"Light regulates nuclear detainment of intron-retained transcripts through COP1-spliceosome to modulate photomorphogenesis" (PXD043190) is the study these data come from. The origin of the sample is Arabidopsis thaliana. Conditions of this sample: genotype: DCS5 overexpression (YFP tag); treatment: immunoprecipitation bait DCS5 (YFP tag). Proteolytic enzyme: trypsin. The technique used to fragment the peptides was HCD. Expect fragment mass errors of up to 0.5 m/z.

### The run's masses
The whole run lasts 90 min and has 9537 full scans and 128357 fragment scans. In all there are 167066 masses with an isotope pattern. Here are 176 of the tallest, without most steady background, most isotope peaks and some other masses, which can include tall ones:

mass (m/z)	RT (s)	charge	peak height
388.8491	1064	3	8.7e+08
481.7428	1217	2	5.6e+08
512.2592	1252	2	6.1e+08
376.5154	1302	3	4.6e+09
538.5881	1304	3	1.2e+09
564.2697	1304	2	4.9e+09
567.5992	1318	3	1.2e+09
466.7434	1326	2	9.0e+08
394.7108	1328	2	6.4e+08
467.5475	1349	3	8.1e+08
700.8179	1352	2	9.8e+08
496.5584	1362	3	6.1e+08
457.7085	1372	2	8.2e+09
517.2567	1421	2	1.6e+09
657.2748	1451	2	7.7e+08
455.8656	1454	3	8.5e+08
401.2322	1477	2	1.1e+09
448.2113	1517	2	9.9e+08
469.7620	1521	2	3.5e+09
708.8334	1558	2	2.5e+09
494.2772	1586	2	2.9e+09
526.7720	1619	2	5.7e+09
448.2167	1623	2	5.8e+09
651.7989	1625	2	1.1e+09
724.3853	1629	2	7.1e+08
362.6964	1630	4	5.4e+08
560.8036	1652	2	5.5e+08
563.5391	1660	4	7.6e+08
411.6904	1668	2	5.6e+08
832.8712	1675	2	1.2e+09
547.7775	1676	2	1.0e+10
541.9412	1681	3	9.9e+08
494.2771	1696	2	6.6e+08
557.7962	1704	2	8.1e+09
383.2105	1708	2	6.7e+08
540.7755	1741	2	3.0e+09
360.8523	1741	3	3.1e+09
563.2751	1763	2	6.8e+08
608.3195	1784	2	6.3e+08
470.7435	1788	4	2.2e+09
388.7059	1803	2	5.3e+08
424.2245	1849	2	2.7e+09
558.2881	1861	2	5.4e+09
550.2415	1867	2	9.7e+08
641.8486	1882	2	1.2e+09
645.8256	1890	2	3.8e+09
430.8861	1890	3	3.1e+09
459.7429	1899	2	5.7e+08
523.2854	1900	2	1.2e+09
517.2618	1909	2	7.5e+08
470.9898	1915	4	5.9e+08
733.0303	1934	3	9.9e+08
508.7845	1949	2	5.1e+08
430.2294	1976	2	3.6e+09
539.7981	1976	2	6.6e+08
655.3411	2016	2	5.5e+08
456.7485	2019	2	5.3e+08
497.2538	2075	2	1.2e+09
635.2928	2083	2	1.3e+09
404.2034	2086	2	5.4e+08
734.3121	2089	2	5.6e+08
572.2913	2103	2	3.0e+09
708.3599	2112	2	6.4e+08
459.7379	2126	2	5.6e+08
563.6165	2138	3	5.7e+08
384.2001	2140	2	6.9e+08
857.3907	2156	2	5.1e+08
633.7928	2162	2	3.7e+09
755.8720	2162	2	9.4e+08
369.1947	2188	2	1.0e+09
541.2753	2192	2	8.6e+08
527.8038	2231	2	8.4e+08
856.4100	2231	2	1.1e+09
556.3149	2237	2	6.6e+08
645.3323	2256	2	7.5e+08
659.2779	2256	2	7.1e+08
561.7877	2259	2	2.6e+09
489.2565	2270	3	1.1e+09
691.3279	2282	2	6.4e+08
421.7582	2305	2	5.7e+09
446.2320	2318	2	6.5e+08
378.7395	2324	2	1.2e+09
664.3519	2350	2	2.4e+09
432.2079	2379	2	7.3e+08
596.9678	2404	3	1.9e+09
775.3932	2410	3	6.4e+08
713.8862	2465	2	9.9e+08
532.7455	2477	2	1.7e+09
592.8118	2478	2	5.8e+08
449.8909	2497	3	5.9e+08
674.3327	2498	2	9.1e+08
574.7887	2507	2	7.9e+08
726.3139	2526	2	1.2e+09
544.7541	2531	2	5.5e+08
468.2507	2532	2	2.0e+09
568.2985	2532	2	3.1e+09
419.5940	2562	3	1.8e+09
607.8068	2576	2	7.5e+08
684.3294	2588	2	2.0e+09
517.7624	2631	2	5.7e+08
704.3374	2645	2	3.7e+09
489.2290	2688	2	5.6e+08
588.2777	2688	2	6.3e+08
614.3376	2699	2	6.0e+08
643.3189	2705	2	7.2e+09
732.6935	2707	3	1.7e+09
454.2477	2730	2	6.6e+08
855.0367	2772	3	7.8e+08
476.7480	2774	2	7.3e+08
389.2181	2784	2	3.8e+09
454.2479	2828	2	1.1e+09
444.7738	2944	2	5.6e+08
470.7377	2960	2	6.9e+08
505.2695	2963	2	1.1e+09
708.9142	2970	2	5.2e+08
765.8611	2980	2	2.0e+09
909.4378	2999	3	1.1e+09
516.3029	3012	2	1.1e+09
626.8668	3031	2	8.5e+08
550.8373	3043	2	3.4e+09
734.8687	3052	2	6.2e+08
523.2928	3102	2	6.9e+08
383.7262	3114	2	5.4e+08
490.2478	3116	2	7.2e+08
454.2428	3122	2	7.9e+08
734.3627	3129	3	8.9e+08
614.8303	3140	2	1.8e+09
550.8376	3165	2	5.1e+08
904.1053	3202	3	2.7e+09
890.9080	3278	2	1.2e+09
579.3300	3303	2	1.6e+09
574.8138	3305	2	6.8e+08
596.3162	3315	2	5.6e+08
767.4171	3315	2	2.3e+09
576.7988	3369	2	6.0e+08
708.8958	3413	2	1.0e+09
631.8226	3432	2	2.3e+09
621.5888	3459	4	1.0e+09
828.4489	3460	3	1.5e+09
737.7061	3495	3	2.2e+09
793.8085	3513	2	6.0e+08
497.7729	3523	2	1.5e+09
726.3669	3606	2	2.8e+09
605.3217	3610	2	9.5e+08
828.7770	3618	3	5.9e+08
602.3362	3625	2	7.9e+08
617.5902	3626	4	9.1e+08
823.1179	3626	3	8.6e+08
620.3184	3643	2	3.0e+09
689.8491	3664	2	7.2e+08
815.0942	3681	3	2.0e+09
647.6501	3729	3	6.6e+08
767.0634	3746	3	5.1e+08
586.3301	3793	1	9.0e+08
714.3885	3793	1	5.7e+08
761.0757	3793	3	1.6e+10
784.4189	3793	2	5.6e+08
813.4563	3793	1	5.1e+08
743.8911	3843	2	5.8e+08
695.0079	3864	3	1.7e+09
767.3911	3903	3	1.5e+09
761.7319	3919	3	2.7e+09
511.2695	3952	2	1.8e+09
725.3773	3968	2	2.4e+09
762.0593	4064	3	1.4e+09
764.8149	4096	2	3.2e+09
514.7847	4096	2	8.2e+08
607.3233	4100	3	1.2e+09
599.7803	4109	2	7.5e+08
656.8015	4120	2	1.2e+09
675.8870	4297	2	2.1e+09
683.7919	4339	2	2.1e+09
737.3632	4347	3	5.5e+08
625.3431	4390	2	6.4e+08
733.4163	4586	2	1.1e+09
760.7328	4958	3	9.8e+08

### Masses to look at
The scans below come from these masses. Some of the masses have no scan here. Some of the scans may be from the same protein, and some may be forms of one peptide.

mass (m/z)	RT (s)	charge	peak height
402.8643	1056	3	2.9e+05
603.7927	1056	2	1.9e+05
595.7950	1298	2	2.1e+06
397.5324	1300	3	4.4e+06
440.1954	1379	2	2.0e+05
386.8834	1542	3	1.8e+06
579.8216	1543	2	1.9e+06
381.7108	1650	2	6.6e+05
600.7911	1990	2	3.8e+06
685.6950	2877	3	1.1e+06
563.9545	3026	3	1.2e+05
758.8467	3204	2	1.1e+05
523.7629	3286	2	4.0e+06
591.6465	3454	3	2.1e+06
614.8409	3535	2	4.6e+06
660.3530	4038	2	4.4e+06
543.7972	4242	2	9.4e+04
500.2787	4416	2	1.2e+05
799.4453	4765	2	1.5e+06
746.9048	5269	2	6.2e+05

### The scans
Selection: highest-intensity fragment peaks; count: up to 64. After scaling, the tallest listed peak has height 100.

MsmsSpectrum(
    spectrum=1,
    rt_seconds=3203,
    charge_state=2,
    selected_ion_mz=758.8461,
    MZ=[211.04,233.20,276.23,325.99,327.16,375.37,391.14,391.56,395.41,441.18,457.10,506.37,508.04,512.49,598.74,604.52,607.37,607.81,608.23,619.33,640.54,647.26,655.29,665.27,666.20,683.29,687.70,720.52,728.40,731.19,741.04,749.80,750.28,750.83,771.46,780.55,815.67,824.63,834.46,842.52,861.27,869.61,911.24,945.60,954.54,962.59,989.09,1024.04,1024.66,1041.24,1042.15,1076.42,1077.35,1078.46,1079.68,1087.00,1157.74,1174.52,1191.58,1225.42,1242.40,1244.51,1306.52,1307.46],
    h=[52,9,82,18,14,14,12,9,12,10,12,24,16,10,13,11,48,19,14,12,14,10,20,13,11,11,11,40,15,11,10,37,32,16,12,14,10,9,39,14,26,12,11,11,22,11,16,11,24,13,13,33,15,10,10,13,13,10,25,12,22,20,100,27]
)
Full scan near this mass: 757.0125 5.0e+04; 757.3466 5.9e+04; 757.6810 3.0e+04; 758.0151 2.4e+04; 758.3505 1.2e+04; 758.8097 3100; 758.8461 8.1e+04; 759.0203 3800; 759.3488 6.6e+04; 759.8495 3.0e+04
Best hit: PLDDNQNITDDTR
Posterior probability: 99%
Not ruled out: n/a
Source protein: Phosphoglycerate kinase 2, chloroplastic (At1g56190, P50318)
Identified fragments: 211.04 (b2), 276.23 (y2), 325.99 (b3), 391.14 (y3), 441.18 (b4), 506.37 (y4), 607.37 (y5), 665.27 (b6-H2O), 683.29 (b6), 720.52 (y6), 749.80 (p-H2O^2+), 834.46 (y7), 962.59 (y8), 1076.42 (y9), 1077.35 (y9 iso1), 1174.52 (y10-NH3), 1191.58 (y10), 1306.52 (y11), 1307.46 (y11 iso1)

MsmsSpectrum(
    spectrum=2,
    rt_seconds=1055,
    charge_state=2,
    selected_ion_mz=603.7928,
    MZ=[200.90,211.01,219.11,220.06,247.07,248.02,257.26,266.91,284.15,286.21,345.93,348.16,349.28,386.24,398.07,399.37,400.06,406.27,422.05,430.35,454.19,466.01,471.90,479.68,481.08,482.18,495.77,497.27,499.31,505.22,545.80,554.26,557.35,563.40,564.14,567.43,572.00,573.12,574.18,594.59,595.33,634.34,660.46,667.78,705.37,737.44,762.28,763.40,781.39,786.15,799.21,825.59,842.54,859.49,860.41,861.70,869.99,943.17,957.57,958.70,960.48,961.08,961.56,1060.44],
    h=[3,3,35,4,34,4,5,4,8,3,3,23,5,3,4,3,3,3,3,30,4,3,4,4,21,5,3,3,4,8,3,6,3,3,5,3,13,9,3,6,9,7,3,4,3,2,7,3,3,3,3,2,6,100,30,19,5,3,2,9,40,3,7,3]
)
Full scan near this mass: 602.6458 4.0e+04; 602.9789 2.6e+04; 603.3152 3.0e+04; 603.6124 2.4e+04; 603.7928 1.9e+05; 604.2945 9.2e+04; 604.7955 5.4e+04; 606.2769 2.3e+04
Best hit: M(+15.99)VTPGAESKDR
Posterior probability: 99%
Not ruled out: n/a
Source protein: Fructose-bisphosphate aldolase 2, chloroplastic (FBA2, Q944G9)
Identified fragments: 219.11 (a2), 247.07 (b2), 348.16 (b3), 430.35 (y8^2+), 481.08 (y9^2+), 505.22 (y4), 634.34 (y5), 705.37 (y6), 762.28 (y7), 763.40 (y7 iso1), 859.49 (y8), 860.41 (y8 iso1), 960.48 (y9)

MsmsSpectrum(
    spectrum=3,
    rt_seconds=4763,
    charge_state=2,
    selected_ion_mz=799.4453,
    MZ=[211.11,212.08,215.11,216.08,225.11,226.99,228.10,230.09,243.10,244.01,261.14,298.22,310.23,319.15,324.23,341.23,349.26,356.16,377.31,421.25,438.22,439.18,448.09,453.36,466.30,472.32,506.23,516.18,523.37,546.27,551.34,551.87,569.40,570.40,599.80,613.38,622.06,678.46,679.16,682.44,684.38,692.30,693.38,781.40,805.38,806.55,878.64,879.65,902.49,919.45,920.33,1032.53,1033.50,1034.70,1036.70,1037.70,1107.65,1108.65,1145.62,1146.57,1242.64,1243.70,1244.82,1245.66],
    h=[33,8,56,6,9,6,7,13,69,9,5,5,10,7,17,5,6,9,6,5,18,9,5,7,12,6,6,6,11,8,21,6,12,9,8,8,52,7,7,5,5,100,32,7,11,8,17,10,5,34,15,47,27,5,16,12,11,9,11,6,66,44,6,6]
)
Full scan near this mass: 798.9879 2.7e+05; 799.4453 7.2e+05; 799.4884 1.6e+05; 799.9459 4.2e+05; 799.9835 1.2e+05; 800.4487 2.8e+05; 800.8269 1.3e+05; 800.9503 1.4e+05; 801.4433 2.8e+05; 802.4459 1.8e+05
Best hit: EIIPIINIPEFGDK
Posterior probability: 99%
Not ruled out: n/a
Source protein: Leucine--tRNA ligase, cytoplasmic (At1g09620, F4I116)
Identified fragments: 215.11 (a2), 225.11 (b2-H2O), 243.10 (b2), 319.15 (y3), 356.16 (b3), 453.36 (b4), 466.30 (y4), 622.06 (y11^2+), 678.46 (y12^2+), 692.30 (y6), 693.38 (y6 iso1), 805.38 (y7), 902.49 (y8-NH3), 919.45 (y8), 920.33 (y8 iso1), 1032.53 (y9), 1033.50 (y9 iso1), 1145.62 (y10), 1146.57 (y10 iso1), 1242.64 (y11), 1243.70 (y11 iso1)

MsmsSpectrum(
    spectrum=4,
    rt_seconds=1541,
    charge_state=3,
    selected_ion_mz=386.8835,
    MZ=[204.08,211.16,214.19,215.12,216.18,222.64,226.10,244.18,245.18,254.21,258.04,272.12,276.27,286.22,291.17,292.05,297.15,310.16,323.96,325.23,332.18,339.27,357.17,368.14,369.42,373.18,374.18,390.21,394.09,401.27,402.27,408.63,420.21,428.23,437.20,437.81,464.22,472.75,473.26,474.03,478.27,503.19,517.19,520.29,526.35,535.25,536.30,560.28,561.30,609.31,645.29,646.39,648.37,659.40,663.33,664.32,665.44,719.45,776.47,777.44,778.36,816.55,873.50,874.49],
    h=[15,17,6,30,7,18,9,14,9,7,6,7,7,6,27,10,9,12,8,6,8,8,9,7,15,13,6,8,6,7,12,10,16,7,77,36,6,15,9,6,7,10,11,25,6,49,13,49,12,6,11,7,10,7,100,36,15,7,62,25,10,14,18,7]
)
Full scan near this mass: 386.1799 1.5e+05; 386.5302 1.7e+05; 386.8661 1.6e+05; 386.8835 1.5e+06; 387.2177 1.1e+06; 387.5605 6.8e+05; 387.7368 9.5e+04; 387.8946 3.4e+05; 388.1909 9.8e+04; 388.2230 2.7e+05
Best hit: TIAPIKDESGK
Posterior probability: 99%
Not ruled out: n/a
Source protein: Phototropin-1 (PHOT1, O48963)
Identified fragments: 204.08 (y2), 215.12 (b2), 286.22 (b3), 291.17 (y3), 332.18 (y6^2+), 420.21 (y4), 428.23 (y8-H2O^2+), 437.20 (y8^2+), 472.75 (y9^2+), 517.19 (y5-H2O), 535.25 (y5), 536.30 (y5 iso1), 645.29 (y6-H2O), 663.33 (y6), 664.32 (y6 iso1), 776.47 (y7), 777.44 (y7 iso1), 873.50 (y8), 874.49 (y8 iso1)

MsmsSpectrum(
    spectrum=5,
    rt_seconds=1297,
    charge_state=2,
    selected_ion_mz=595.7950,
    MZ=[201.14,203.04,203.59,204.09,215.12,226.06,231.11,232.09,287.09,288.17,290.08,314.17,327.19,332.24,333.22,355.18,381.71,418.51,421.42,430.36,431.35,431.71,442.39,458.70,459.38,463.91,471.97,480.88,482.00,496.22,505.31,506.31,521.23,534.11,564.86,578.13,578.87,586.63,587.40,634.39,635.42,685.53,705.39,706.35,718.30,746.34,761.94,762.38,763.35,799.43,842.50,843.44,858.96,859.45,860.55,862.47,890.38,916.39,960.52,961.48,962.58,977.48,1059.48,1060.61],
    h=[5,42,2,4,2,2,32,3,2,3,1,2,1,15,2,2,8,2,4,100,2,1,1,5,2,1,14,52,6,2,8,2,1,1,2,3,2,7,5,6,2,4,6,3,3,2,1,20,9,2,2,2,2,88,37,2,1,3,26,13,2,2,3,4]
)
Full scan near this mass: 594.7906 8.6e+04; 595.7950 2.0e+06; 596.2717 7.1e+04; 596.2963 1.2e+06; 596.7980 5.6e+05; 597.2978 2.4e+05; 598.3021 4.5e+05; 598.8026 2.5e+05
Compared with scan 2, this peptide measures about 16.00 Da lighter. Recurring here: that scan's y4, y5, y6, y7, y8, y8^2+, y9 and y9^2+. Shifted by that mass: that scan's b2 to 231.11, b3 to 332.24.
Best hit: MVTPGAESKDR
Posterior probability: 99%
Not ruled out: n/a
Source protein: Fructose-bisphosphate aldolase 2, chloroplastic (FBA2, Q944G9)
Identified fragments: 203.04 (a2), 231.11 (b2), 332.24 (b3), 381.71 (y7^2+), 430.36 (y8^2+), 471.97 (y9-H2O^2+), 480.88 (y9^2+), 505.31 (y4), 506.31 (y4 iso1), 634.39 (y5), 635.42 (y5 iso1), 705.39 (y6), 706.35 (y6 iso1), 762.38 (y7), 763.35 (y7 iso1), 859.45 (y8), 860.55 (y8 iso1), 960.52 (y9), 961.48 (y9 iso1), 1059.48 (y10)

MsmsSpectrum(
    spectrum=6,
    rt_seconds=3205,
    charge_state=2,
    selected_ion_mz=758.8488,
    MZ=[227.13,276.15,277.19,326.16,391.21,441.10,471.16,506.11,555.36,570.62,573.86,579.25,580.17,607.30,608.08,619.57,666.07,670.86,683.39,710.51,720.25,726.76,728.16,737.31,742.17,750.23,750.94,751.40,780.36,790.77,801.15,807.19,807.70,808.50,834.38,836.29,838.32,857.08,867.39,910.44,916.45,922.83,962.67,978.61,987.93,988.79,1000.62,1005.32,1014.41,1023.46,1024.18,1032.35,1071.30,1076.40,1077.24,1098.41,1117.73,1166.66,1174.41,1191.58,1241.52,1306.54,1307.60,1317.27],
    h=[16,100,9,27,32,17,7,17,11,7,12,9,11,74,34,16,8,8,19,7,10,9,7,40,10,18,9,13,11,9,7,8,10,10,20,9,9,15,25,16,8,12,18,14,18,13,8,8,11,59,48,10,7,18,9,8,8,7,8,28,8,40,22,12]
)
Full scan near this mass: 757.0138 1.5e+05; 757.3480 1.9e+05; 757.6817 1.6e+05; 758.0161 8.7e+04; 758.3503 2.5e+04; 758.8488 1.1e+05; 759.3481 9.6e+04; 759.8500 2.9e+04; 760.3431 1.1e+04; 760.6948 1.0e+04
The same precursor as scan 1 and at about the same time. Recurring here: scan 1's y3, y4, y5, y6, y7, y9, y10 and y11.
Best hit: PLDDNQNITDDTR
Posterior probability: 99%
Not ruled out: n/a
Source protein: Phosphoglycerate kinase 2, chloroplastic (At1g56190, P50318)
Identified fragments: 276.15 (y2), 326.16 (b3), 391.21 (y3), 441.10 (b4), 506.11 (y4), 555.36 (b5), 607.30 (y5), 683.39 (b6), 710.51 (y12^2+), 720.25 (y6), 780.36 (b7-NH3), 834.38 (y7), 910.44 (b8), 1076.40 (y9), 1077.24 (y9 iso1), 1191.58 (y10), 1241.52 (b11), 1306.54 (y11), 1307.60 (y11 iso1)

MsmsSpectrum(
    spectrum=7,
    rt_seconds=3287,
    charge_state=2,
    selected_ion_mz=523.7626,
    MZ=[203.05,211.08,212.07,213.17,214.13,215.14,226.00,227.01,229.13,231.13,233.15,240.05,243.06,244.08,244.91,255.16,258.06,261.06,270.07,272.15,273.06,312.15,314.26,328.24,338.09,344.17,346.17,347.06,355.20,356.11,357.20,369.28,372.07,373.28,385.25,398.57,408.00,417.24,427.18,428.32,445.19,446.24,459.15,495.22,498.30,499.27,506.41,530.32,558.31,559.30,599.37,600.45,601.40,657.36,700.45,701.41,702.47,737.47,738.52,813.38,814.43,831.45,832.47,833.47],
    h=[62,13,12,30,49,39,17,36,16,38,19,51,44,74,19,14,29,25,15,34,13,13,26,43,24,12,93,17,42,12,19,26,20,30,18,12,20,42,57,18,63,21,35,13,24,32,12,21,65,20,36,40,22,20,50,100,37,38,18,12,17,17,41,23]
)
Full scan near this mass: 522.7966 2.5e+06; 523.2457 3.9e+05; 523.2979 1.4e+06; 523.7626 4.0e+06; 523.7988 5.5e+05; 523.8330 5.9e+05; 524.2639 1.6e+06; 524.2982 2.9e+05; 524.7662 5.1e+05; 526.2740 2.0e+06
Best hit: MVDVLVEQN
Posterior probability: 98%
Not ruled out: n/a
Source protein: Fructose-bisphosphate aldolase 2, chloroplastic (FBA2, Q944G9) (or a close relative)
Identified fragments: 203.05 (a2), 213.17 (b2-H2O), 231.13 (b2), 261.06 (y2), 346.17 (b3), 427.18 (b4-H2O), 428.32 (b4-H2O iso1), 445.19 (b4), 446.24 (b4 iso1), 530.32 (a5), 558.31 (b5), 559.30 (b5 iso1), 657.36 (b6), 701.41 (y6), 702.47 (y6 iso1)

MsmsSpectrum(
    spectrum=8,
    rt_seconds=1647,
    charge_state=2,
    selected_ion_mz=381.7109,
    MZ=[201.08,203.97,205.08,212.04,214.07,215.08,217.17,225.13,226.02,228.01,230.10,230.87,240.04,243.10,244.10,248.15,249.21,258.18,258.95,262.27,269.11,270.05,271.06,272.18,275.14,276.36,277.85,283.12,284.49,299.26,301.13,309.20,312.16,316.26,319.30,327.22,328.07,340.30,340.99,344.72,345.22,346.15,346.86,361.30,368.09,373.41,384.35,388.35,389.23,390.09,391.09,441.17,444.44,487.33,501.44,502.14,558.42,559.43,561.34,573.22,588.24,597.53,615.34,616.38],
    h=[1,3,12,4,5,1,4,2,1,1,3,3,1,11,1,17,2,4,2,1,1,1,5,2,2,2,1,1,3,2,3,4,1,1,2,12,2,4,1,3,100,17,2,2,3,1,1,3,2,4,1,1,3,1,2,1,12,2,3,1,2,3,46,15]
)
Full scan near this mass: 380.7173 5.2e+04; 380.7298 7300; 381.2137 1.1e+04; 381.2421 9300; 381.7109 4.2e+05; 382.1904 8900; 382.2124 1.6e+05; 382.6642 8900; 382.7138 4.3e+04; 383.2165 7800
Best hit: FGGGVPTK
Posterior probability: 99%
Not ruled out: n/a
Source protein: Vacuolar protein sorting-associated protein 53 A (VPS53, Q0WQF4)
Identified fragments: 205.08 (b2), 248.15 (y2), 301.13 (b4-H2O), 327.22 (y3-H2O), 345.22 (y3), 558.42 (y6), 559.43 (y6 iso1), 615.34 (y7)

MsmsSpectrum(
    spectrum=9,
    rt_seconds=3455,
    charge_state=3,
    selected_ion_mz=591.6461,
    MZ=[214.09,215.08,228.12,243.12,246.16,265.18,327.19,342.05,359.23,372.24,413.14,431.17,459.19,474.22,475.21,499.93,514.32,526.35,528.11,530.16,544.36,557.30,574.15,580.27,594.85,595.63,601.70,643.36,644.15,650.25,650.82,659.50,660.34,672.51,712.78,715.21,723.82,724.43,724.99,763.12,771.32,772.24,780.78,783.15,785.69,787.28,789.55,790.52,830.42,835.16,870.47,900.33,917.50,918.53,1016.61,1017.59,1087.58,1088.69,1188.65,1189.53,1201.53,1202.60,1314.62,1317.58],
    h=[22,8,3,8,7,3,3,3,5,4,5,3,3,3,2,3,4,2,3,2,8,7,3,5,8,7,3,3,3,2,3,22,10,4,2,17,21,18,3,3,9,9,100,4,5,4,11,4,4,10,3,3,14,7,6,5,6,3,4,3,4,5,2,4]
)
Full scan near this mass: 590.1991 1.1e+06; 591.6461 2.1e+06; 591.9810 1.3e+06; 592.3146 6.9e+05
Best hit: NVIEETAVKEGEDLVK
Posterior probability: 99%
Not ruled out: n/a
Source protein: Phototropin-1 (PHOT1, O48963)
Identified fragments: 214.09 (b2), 228.12 (y2-H2O), 246.16 (y2), 327.19 (b3), 359.23 (y3), 459.19 (y8^2+), 474.22 (y4), 544.36 (y10^2+), 594.85 (y11^2+), 643.36 (y6-NH3), 659.50 (y12^2+), 660.34 (y6), 715.21 (y13-H2O^2+ or y13-NH3^2+), 723.82 (y13^2+), 771.32 (y7-H2O or y14-H2O^2+), 780.78 (y14^2+), 789.55 (y7), 790.52 (y7 iso1), 917.50 (y8), 918.53 (y8 iso1), 1016.61 (y9), 1087.58 (y10), 1088.69 (y10 iso1), 1188.65 (y11), 1189.53 (y11 iso1)

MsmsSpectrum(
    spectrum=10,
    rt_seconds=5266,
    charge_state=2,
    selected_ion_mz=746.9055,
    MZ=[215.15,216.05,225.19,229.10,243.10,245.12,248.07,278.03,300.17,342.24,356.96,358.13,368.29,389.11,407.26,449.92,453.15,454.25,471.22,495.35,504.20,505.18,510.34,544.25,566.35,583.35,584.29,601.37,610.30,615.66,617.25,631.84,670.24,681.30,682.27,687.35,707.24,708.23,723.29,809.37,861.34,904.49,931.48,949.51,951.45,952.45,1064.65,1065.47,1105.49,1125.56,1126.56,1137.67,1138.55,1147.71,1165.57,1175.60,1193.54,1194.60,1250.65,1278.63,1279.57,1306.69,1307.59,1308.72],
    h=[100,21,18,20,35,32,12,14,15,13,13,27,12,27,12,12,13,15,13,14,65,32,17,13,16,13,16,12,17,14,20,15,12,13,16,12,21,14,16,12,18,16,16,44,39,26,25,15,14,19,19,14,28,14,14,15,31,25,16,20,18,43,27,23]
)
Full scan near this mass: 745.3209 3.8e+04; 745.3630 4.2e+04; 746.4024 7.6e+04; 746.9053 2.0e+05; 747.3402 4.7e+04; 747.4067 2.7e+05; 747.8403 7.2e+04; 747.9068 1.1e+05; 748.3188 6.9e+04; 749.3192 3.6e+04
Best hit: EILDLLDHPFLPA
Posterior probability: 99%
Not ruled out: n/a
Source protein: Phototropin-1 (PHOT1, O48963)
Identified fragments: 215.15 (a2), 225.19 (b2-H2O), 243.10 (b2), 300.17 (y3), 453.15 (b4-H2O), 471.22 (b4), 544.25 (y5), 566.35 (b5-H2O), 584.29 (b5), 681.30 (y6), 931.48 (b8-H2O), 949.51 (b8), 1137.67 (y10), 1175.60 (b10-H2O), 1193.54 (b10), 1194.60 (b10 iso1), 1250.65 (y11), 1306.69 (b11), 1307.59 (b11 iso1)

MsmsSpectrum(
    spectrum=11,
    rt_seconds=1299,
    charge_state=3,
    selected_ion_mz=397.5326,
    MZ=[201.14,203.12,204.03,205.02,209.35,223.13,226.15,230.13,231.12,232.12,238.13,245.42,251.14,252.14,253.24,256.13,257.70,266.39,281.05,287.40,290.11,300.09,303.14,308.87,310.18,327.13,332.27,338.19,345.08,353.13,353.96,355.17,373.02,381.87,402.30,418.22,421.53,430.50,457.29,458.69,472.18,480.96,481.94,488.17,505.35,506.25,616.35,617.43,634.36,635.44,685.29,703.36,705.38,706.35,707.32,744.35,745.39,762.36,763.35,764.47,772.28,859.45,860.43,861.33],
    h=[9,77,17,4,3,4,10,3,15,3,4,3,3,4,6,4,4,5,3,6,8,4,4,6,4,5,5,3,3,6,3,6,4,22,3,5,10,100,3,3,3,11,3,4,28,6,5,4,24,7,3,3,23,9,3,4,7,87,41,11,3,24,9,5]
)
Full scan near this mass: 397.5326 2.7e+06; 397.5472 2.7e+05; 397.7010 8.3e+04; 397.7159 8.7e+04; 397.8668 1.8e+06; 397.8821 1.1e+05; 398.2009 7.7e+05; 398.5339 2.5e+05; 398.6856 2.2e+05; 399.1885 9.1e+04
Same neutral mass as scan 5, at another charge and at about the same time. Shared peaks include that scan's y4, y5, y6, y7, y7^2+, y8, y8^2+ and y9^2+.
Best hit: MVTPGAESKDR
Posterior probability: 99%
Not ruled out: n/a
Source protein: Fructose-bisphosphate aldolase 2, chloroplastic (FBA2, Q944G9)
Identified fragments: 203.12 (a2), 231.12 (b2), 290.11 (y2), 332.27 (b3), 381.87 (y7^2+), 418.22 (y3), 430.50 (y8^2+), 480.96 (y9^2+), 505.35 (y4), 506.25 (y4 iso1), 634.36 (y5), 635.44 (y5 iso1), 705.38 (y6), 706.35 (y6 iso1), 762.36 (y7), 763.35 (y7 iso1), 859.45 (y8), 860.43 (y8 iso1)

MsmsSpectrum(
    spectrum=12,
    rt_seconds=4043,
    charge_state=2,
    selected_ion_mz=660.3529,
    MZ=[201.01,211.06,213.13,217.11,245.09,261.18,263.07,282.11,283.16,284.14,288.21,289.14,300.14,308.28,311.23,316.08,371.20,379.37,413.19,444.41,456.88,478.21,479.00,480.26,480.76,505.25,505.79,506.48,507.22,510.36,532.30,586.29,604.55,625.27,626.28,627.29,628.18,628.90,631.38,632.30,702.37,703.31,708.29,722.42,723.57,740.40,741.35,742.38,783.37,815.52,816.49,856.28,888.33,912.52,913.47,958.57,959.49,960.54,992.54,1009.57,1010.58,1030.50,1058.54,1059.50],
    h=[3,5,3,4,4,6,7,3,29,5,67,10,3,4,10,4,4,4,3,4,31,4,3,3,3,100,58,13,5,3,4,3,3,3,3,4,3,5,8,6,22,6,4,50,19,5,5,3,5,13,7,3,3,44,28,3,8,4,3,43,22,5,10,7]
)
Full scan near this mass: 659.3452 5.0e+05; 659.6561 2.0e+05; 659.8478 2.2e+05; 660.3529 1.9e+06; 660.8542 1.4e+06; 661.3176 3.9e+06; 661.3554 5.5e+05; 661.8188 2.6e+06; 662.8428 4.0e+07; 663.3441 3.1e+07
Best hit: YFPPLAVEDLR
Posterior probability: 99%
Not ruled out: n/a
Source protein: Leucine--tRNA ligase, cytoplasmic (At1g09620, F4I116)
Identified fragments: 283.16 (a2), 288.21 (y2), 311.23 (b2), 456.88 (y8^2+), 505.25 (b4), 505.79 (y9^2+), 532.30 (y4), 631.38 (y5), 702.37 (y6), 703.31 (y6 iso1), 815.52 (y7), 816.49 (y7 iso1), 912.52 (y8), 913.47 (y8 iso1), 992.54 (y9-NH3), 1009.57 (y9), 1010.58 (y9 iso1)

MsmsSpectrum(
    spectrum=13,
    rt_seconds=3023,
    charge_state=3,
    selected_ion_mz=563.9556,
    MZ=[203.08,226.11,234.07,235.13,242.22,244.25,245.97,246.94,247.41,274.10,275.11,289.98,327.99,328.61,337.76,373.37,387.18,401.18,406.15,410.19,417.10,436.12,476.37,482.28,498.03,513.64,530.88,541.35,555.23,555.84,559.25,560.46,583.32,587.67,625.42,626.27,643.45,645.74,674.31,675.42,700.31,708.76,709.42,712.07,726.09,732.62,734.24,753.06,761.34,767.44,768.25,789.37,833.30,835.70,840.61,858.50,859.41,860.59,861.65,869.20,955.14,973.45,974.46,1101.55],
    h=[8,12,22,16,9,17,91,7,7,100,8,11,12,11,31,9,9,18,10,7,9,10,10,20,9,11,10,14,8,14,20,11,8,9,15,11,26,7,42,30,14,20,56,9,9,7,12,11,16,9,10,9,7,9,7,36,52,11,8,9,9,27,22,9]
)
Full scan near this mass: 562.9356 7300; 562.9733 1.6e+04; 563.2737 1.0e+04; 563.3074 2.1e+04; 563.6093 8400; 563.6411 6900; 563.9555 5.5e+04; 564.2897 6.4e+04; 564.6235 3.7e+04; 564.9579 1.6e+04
Best hit: SWMALKDPSPETISK
Posterior probability: 99%
Not ruled out: n/a
Source protein: Phototropin-1 (PHOT1, O48963)
Identified fragments: 203.08 (b3^2+), 234.07 (y2), 245.97 (a2), 274.10 (b2), 337.76 (y6^2+), 387.18 (b3-H2O), 559.25 (y5-H2O), 643.45 (y12^2+), 674.31 (y6), 708.76 (y13^2+), 761.34 (y7), 858.50 (y8), 973.45 (y9), 1101.55 (y10)

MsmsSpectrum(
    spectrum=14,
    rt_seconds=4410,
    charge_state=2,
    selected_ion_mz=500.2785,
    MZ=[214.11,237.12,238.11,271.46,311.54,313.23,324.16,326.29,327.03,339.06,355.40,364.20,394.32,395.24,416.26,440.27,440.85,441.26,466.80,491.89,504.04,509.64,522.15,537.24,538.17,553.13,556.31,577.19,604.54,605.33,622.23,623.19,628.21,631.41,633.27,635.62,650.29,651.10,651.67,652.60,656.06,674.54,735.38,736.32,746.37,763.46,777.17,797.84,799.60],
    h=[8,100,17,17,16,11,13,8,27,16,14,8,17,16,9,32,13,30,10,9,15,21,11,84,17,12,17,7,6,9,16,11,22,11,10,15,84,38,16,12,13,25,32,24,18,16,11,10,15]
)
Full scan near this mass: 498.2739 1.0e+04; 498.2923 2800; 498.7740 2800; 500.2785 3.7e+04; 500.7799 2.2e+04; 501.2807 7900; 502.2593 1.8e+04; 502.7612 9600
Best hit: LPDNPIIFA
Posterior probability: 95%
Not ruled out: n/a
Source protein: Phototropin-1 (PHOT1, O48963) (or a close relative)
Identified fragments: 237.12 (y2), 326.29 (b3), 440.27 (b4), 537.24 (b5), 538.17 (b5 iso1), 650.29 (b6), 651.10 (b6 iso1), 674.54 (y6), 746.37 (b7-NH3), 763.46 (b7)

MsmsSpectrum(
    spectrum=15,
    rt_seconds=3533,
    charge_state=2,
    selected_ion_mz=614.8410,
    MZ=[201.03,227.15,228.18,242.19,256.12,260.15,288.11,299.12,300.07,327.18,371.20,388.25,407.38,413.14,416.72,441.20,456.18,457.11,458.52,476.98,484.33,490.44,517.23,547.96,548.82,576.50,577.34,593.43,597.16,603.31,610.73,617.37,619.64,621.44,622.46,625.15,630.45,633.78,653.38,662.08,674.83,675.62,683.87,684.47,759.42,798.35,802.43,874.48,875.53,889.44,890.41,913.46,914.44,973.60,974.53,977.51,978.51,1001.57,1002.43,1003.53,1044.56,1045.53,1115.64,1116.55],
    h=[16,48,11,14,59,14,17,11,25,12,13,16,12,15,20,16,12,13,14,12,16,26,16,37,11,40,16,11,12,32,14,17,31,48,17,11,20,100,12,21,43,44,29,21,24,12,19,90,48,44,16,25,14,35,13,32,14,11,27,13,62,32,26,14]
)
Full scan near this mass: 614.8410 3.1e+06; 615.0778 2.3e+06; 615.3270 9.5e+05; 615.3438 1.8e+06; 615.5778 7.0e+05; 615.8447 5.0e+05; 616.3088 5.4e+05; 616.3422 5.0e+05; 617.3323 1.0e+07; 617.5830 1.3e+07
Best hit: LAAVDELEQLK
Posterior probability: 98%
Not ruled out: n/a
Source protein: starch synthase (AT9943_LOCUS23161, A0A7G2FKR7)
Identified fragments: 242.19 (y2-H2O), 256.12 (b3), 260.15 (y2), 327.18 (a4), 371.20 (y3-NH3 or y6-H2O^2+), 388.25 (y3), 517.23 (y4), 630.45 (y5), 759.42 (y6), 874.48 (y7), 875.53 (y7 iso1), 973.60 (y8), 974.53 (y8 iso1), 1044.56 (y9), 1045.53 (y9 iso1), 1115.64 (y10), 1116.55 (y10 iso1)

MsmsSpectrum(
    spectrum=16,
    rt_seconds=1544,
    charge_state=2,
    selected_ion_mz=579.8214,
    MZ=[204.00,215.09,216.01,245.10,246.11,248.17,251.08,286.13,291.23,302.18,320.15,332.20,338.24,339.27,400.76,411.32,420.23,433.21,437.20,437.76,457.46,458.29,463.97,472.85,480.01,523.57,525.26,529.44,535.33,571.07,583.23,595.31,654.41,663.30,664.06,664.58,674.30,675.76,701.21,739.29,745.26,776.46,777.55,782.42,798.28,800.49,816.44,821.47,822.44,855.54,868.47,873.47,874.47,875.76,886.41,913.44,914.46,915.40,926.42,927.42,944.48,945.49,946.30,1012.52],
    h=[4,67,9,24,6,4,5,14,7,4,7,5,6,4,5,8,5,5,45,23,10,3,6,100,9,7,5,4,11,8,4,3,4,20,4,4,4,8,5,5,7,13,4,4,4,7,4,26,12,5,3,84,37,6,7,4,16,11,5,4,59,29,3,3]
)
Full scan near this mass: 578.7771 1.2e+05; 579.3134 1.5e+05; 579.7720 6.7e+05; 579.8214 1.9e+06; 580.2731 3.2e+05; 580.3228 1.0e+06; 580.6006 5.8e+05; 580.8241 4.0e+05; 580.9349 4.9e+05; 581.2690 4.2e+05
The same neutral mass as scan 4, in a different charge state and at about the same time. Recurring here: that scan's y4, y5, y6, y6^2+, y7, y8, y8^2+ and y9^2+.
Best hit: TIAPIKDESGK
Posterior probability: 99%
Not ruled out: n/a
Source protein: Phototropin-1 (PHOT1, O48963)
Identified fragments: 204.00 (y2), 215.09 (b2), 286.13 (b3), 291.23 (y3), 332.20 (y6^2+), 420.23 (y4), 437.20 (y8^2+), 472.85 (y9^2+), 535.33 (y5), 663.30 (y6), 776.46 (y7), 777.55 (y7 iso1), 855.54 (y8-H2O), 868.47 (b8), 873.47 (y8), 874.47 (y8 iso1), 926.42 (y9-H2O), 944.48 (y9), 945.49 (y9 iso1), 1012.52 (b10)

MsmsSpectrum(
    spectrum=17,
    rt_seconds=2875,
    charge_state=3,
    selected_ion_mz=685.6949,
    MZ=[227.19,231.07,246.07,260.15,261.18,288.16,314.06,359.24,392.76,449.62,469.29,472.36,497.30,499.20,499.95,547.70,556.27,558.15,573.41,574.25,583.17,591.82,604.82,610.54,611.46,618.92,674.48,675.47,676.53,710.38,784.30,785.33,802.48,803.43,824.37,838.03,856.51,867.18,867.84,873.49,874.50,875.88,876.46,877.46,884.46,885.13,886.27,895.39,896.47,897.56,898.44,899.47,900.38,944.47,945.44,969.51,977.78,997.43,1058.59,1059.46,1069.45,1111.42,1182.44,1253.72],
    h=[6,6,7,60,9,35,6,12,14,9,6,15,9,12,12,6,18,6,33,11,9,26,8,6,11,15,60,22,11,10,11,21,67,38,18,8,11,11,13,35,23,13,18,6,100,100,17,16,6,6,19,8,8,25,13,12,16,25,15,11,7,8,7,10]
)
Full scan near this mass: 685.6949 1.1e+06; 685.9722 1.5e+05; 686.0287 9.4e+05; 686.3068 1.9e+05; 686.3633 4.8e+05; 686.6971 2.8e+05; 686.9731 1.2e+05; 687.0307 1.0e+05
Best hit: TWGGRPENVNAAQTTLLAR
Posterior probability: 99%
Not ruled out: n/a
Source protein: Fructose-bisphosphate aldolase 2, chloroplastic (FBA2, Q944G9)
Identified fragments: 246.07 (y2), 260.15 (a2), 288.16 (b2), 359.24 (y3), 392.76 (b7^2+), 472.36 (y4), 499.20 (b9^2+), 556.27 (b10^2+ or y5-NH3), 558.15 (b5), 573.41 (y5), 574.25 (y5 iso1), 591.82 (b11^2+), 674.48 (y6), 675.47 (y6 iso1), 784.30 (b7), 802.48 (y7), 803.43 (y7 iso1), 873.49 (y8), 874.50 (y8 iso1), 884.46 (y17^2+), 898.44 (b8), 899.47 (b8 iso1), 944.47 (y9), 945.44 (y9 iso1), 977.78 (y18^2+), 997.43 (b9), 1058.59 (y10), 1059.46 (y10 iso1), 1111.42 (b10), 1182.44 (b11), 1253.72 (b12 or y12-H2O)

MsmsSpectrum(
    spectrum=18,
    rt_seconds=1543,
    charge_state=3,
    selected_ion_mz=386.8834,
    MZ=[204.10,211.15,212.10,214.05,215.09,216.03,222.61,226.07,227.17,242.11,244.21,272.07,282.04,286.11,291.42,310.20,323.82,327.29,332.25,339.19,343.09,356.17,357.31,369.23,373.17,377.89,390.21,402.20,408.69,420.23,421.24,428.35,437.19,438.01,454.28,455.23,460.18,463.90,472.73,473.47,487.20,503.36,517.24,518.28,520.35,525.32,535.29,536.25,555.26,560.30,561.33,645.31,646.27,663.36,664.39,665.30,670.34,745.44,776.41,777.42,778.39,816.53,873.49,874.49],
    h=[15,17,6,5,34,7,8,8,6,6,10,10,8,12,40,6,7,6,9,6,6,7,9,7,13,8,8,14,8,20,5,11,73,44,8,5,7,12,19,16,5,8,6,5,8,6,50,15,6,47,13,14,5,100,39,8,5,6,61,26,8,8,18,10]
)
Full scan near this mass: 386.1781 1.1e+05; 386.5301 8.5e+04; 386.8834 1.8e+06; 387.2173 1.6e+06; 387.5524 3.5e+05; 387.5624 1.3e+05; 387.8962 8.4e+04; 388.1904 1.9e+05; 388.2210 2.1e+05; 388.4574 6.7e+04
The same neutral mass as scan 16, in a different charge state and at about the same time. Shared peaks include that scan's y4, y5, y6, y6^2+, y7, y8, y8^2+ and y9^2+.
Best hit: TIAPIKDESGK
Posterior probability: 99%
Not ruled out: n/a
Source protein: Phototropin-1 (PHOT1, O48963)
Identified fragments: 204.10 (y2), 215.09 (b2), 286.11 (b3), 332.25 (y6^2+), 402.20 (y4-H2O), 420.23 (y4), 421.24 (y4 iso1), 428.35 (y8-H2O^2+), 437.19 (y8^2+), 463.90 (y9-H2O^2+), 472.73 (y9^2+), 517.24 (y5-H2O), 535.29 (y5), 536.25 (y5 iso1), 645.31 (y6-H2O), 646.27 (y6-H2O iso1), 663.36 (y6), 664.39 (y6 iso1), 776.41 (y7), 777.42 (y7 iso1), 873.49 (y8), 874.49 (y8 iso1)

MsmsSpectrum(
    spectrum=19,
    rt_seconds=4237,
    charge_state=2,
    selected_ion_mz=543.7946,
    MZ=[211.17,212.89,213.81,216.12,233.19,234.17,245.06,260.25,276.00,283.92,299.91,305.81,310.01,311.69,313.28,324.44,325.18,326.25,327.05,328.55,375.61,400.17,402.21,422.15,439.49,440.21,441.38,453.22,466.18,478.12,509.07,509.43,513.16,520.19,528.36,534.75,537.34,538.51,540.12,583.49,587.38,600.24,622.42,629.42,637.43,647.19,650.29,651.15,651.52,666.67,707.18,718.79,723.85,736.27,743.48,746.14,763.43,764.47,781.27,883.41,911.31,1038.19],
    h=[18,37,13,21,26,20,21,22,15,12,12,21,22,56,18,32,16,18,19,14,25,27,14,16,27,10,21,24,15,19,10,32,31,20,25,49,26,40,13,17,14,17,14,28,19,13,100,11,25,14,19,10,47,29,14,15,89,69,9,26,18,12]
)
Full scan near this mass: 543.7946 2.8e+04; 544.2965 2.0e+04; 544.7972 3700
Against scan 14, this peptide measures about 87.03 Da heavier. Shared peaks include scan 14's b3, b4, b5, b6 and b7. Shifted by that mass: scan 14's y2 to 324.44 (y3 here).
Best hit: LPDNPIIFAS
Posterior probability: 95%
Not ruled out: n/a
Source protein: Phototropin-1 (PHOT1, O48963) (or a close relative)
Identified fragments: 211.17 (b2), 324.44 (y3), 326.25 (b3), 422.15 (b4-H2O), 440.21 (b4), 520.19 (b5-NH3), 534.75 (p-H2O^2+), 537.34 (b5), 629.42 (y6-H2O), 650.29 (b6), 651.15 (b6 iso1), 763.43 (b7)

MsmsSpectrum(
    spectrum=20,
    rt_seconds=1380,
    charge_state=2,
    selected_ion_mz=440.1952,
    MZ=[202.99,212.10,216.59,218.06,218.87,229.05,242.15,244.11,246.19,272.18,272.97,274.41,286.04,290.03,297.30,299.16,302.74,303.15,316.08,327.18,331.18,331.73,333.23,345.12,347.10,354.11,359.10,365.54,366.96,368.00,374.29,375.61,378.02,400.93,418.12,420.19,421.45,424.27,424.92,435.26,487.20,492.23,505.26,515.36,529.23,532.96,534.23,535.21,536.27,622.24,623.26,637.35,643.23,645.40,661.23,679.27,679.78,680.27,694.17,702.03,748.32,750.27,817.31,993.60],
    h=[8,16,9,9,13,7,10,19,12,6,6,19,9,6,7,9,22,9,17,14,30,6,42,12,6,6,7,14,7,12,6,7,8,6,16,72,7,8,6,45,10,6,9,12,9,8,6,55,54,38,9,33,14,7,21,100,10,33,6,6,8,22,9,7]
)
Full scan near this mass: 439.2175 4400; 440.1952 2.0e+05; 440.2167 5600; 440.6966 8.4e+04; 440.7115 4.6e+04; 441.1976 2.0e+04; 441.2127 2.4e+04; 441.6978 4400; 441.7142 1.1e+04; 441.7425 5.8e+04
Best hit: EAGSDSWK
Posterior probability: 95%
Not ruled out: n/a
Source protein: Aldehyde dehydrogenase family 7 member B4 (ALDH7B4, Q9SYG7)
Identified fragments: 316.08 (y2-NH3), 327.18 (b4-H2O), 333.23 (y2), 345.12 (b4), 375.61 (y7^2+), 420.19 (y3), 529.23 (b6-H2O), 535.21 (y4), 622.24 (y5), 623.26 (y5 iso1), 661.23 (y6-H2O), 679.27 (y6), 750.27 (y7)

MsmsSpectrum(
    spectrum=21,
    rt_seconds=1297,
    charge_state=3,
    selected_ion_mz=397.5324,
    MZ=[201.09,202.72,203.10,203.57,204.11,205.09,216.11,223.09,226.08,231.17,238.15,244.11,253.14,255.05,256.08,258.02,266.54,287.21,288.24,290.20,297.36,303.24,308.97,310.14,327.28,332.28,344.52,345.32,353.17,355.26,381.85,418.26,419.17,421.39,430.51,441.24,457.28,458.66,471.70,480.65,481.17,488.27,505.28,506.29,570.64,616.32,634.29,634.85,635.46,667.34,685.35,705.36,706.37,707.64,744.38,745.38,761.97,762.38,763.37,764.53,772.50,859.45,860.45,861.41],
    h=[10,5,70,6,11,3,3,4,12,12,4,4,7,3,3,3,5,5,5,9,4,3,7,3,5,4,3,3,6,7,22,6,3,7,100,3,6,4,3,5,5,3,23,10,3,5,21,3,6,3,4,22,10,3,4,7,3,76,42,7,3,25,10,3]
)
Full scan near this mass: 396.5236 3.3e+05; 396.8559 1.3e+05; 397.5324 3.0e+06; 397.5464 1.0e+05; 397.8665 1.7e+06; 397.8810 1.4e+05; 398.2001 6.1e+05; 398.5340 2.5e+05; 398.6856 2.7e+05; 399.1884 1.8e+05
Same neutral mass as scan 5, at another charge and at about the same time. Shared peaks include that scan's b3, y4, y5, y6, y7, y7^2+, y8 and y8^2+.
Best hit: MVTPGAESKDR
Posterior probability: 99%
Not ruled out: n/a
Source protein: Fructose-bisphosphate aldolase 2, chloroplastic (FBA2, Q944G9)
Identified fragments: 203.10 (a2), 231.17 (b2), 290.20 (y2), 332.28 (b3), 381.85 (y7^2+), 418.26 (y3), 430.51 (y8^2+), 488.27 (y4-NH3), 505.28 (y4), 506.29 (y4 iso1), 634.29 (y5), 705.36 (y6), 706.37 (y6 iso1), 762.38 (y7), 763.37 (y7 iso1), 859.45 (y8), 860.45 (y8 iso1)

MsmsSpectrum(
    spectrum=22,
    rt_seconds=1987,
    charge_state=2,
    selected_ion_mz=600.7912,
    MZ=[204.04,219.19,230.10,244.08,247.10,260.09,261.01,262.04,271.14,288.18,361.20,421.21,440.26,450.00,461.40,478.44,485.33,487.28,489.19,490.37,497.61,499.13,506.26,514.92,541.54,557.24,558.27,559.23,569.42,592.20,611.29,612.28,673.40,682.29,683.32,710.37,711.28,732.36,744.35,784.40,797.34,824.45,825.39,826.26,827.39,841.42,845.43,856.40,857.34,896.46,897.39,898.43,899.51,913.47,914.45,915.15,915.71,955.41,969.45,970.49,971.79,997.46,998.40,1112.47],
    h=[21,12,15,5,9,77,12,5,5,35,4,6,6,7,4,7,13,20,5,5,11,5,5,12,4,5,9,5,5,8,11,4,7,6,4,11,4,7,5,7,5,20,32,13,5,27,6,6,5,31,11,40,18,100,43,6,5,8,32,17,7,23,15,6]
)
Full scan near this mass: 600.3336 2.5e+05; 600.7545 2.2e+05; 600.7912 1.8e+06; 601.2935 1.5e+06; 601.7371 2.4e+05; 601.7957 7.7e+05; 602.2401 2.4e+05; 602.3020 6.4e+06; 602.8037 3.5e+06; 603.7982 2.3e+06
Compared with scan 17, the neutral mass is about 854.50 Da lighter. The peaks in common include that scan's b2, b5, b7, b8 and b9. Moved by the same mass: scan 17's y10 to 204.04 (y2 here).
Best hit: TWGGRPENVNA
Posterior probability: 99%
Not ruled out: n/a
Source protein: Fructose-bisphosphate aldolase 2, chloroplastic (FBA2, Q944G9)
Identified fragments: 204.04 (y2), 260.09 (a2), 288.18 (b2), 558.27 (b5), 784.40 (b7), 856.40 (y8), 896.46 (y9-NH3), 897.39 (y9-NH3 iso1), 898.43 (b8), 899.51 (b8 iso1), 913.47 (y9), 914.45 (y9 iso1), 997.46 (b9), 998.40 (b9 iso1)

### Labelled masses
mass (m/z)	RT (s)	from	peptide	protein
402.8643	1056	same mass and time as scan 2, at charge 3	M(+15.99)VTPGAESKDR	FBA2
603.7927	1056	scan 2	M(+15.99)VTPGAESKDR	FBA2
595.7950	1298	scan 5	MVTPGAESKDR	FBA2
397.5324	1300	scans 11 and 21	MVTPGAESKDR	FBA2
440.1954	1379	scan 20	EAGSDSWK	ALDH7B4
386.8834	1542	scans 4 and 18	TIAPIKDESGK	PHOT1
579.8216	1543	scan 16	TIAPIKDESGK	PHOT1
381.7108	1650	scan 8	FGGGVPTK	VPS53
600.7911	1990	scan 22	TWGGRPENVNA	FBA2
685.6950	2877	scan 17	TWGGRPENVNAAQTTLLAR	FBA2
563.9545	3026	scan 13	SWMALKDPSPETISK	PHOT1
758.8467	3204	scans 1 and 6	PLDDNQNITDDTR	At1g56190
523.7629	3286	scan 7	MVDVLVEQN	FBA2 (or a close relative)
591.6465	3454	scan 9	NVIEETAVKEGEDLVK	PHOT1
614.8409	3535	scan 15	LAAVDELEQLK	starch synthase (A0A7G2FKR7)
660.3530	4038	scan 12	YFPPLAVEDLR	At1g09620
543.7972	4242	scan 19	LPDNPIIFAS	PHOT1 (or a close relative)
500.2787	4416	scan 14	LPDNPIIFA	PHOT1 (or a close relative)
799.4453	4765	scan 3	EIIPIINIPEFGDK	At1g09620
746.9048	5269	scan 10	EILDLLDHPFLPA	PHOT1

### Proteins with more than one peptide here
- Scans 2, 5, 7, 11, 17, 21 and 22: 4 peptides of Fructose-bisphosphate aldolase 2, chloroplastic (FBA2, Q944G9). These scans cover residues 132-140, 270-280 and 348-366 of its 398 residues. 1 of the peptides could also come from a close relative.
- Scans 3 and 12: 2 peptides of Leucine--tRNA ligase, cytoplasmic (At1g09620, F4I116). These scans cover residues 187-197 and 430-443 of its 1091 residues.
- Scans 4, 9, 10, 13, 14, 16, 18 and 19: 6 peptides of Phototropin-1 (PHOT1, O48963). These scans cover residues 84-98, 279-289, 484-493, 587-602 and 713-725 of its 996 residues. 2 of the peptides could also come from a close relative.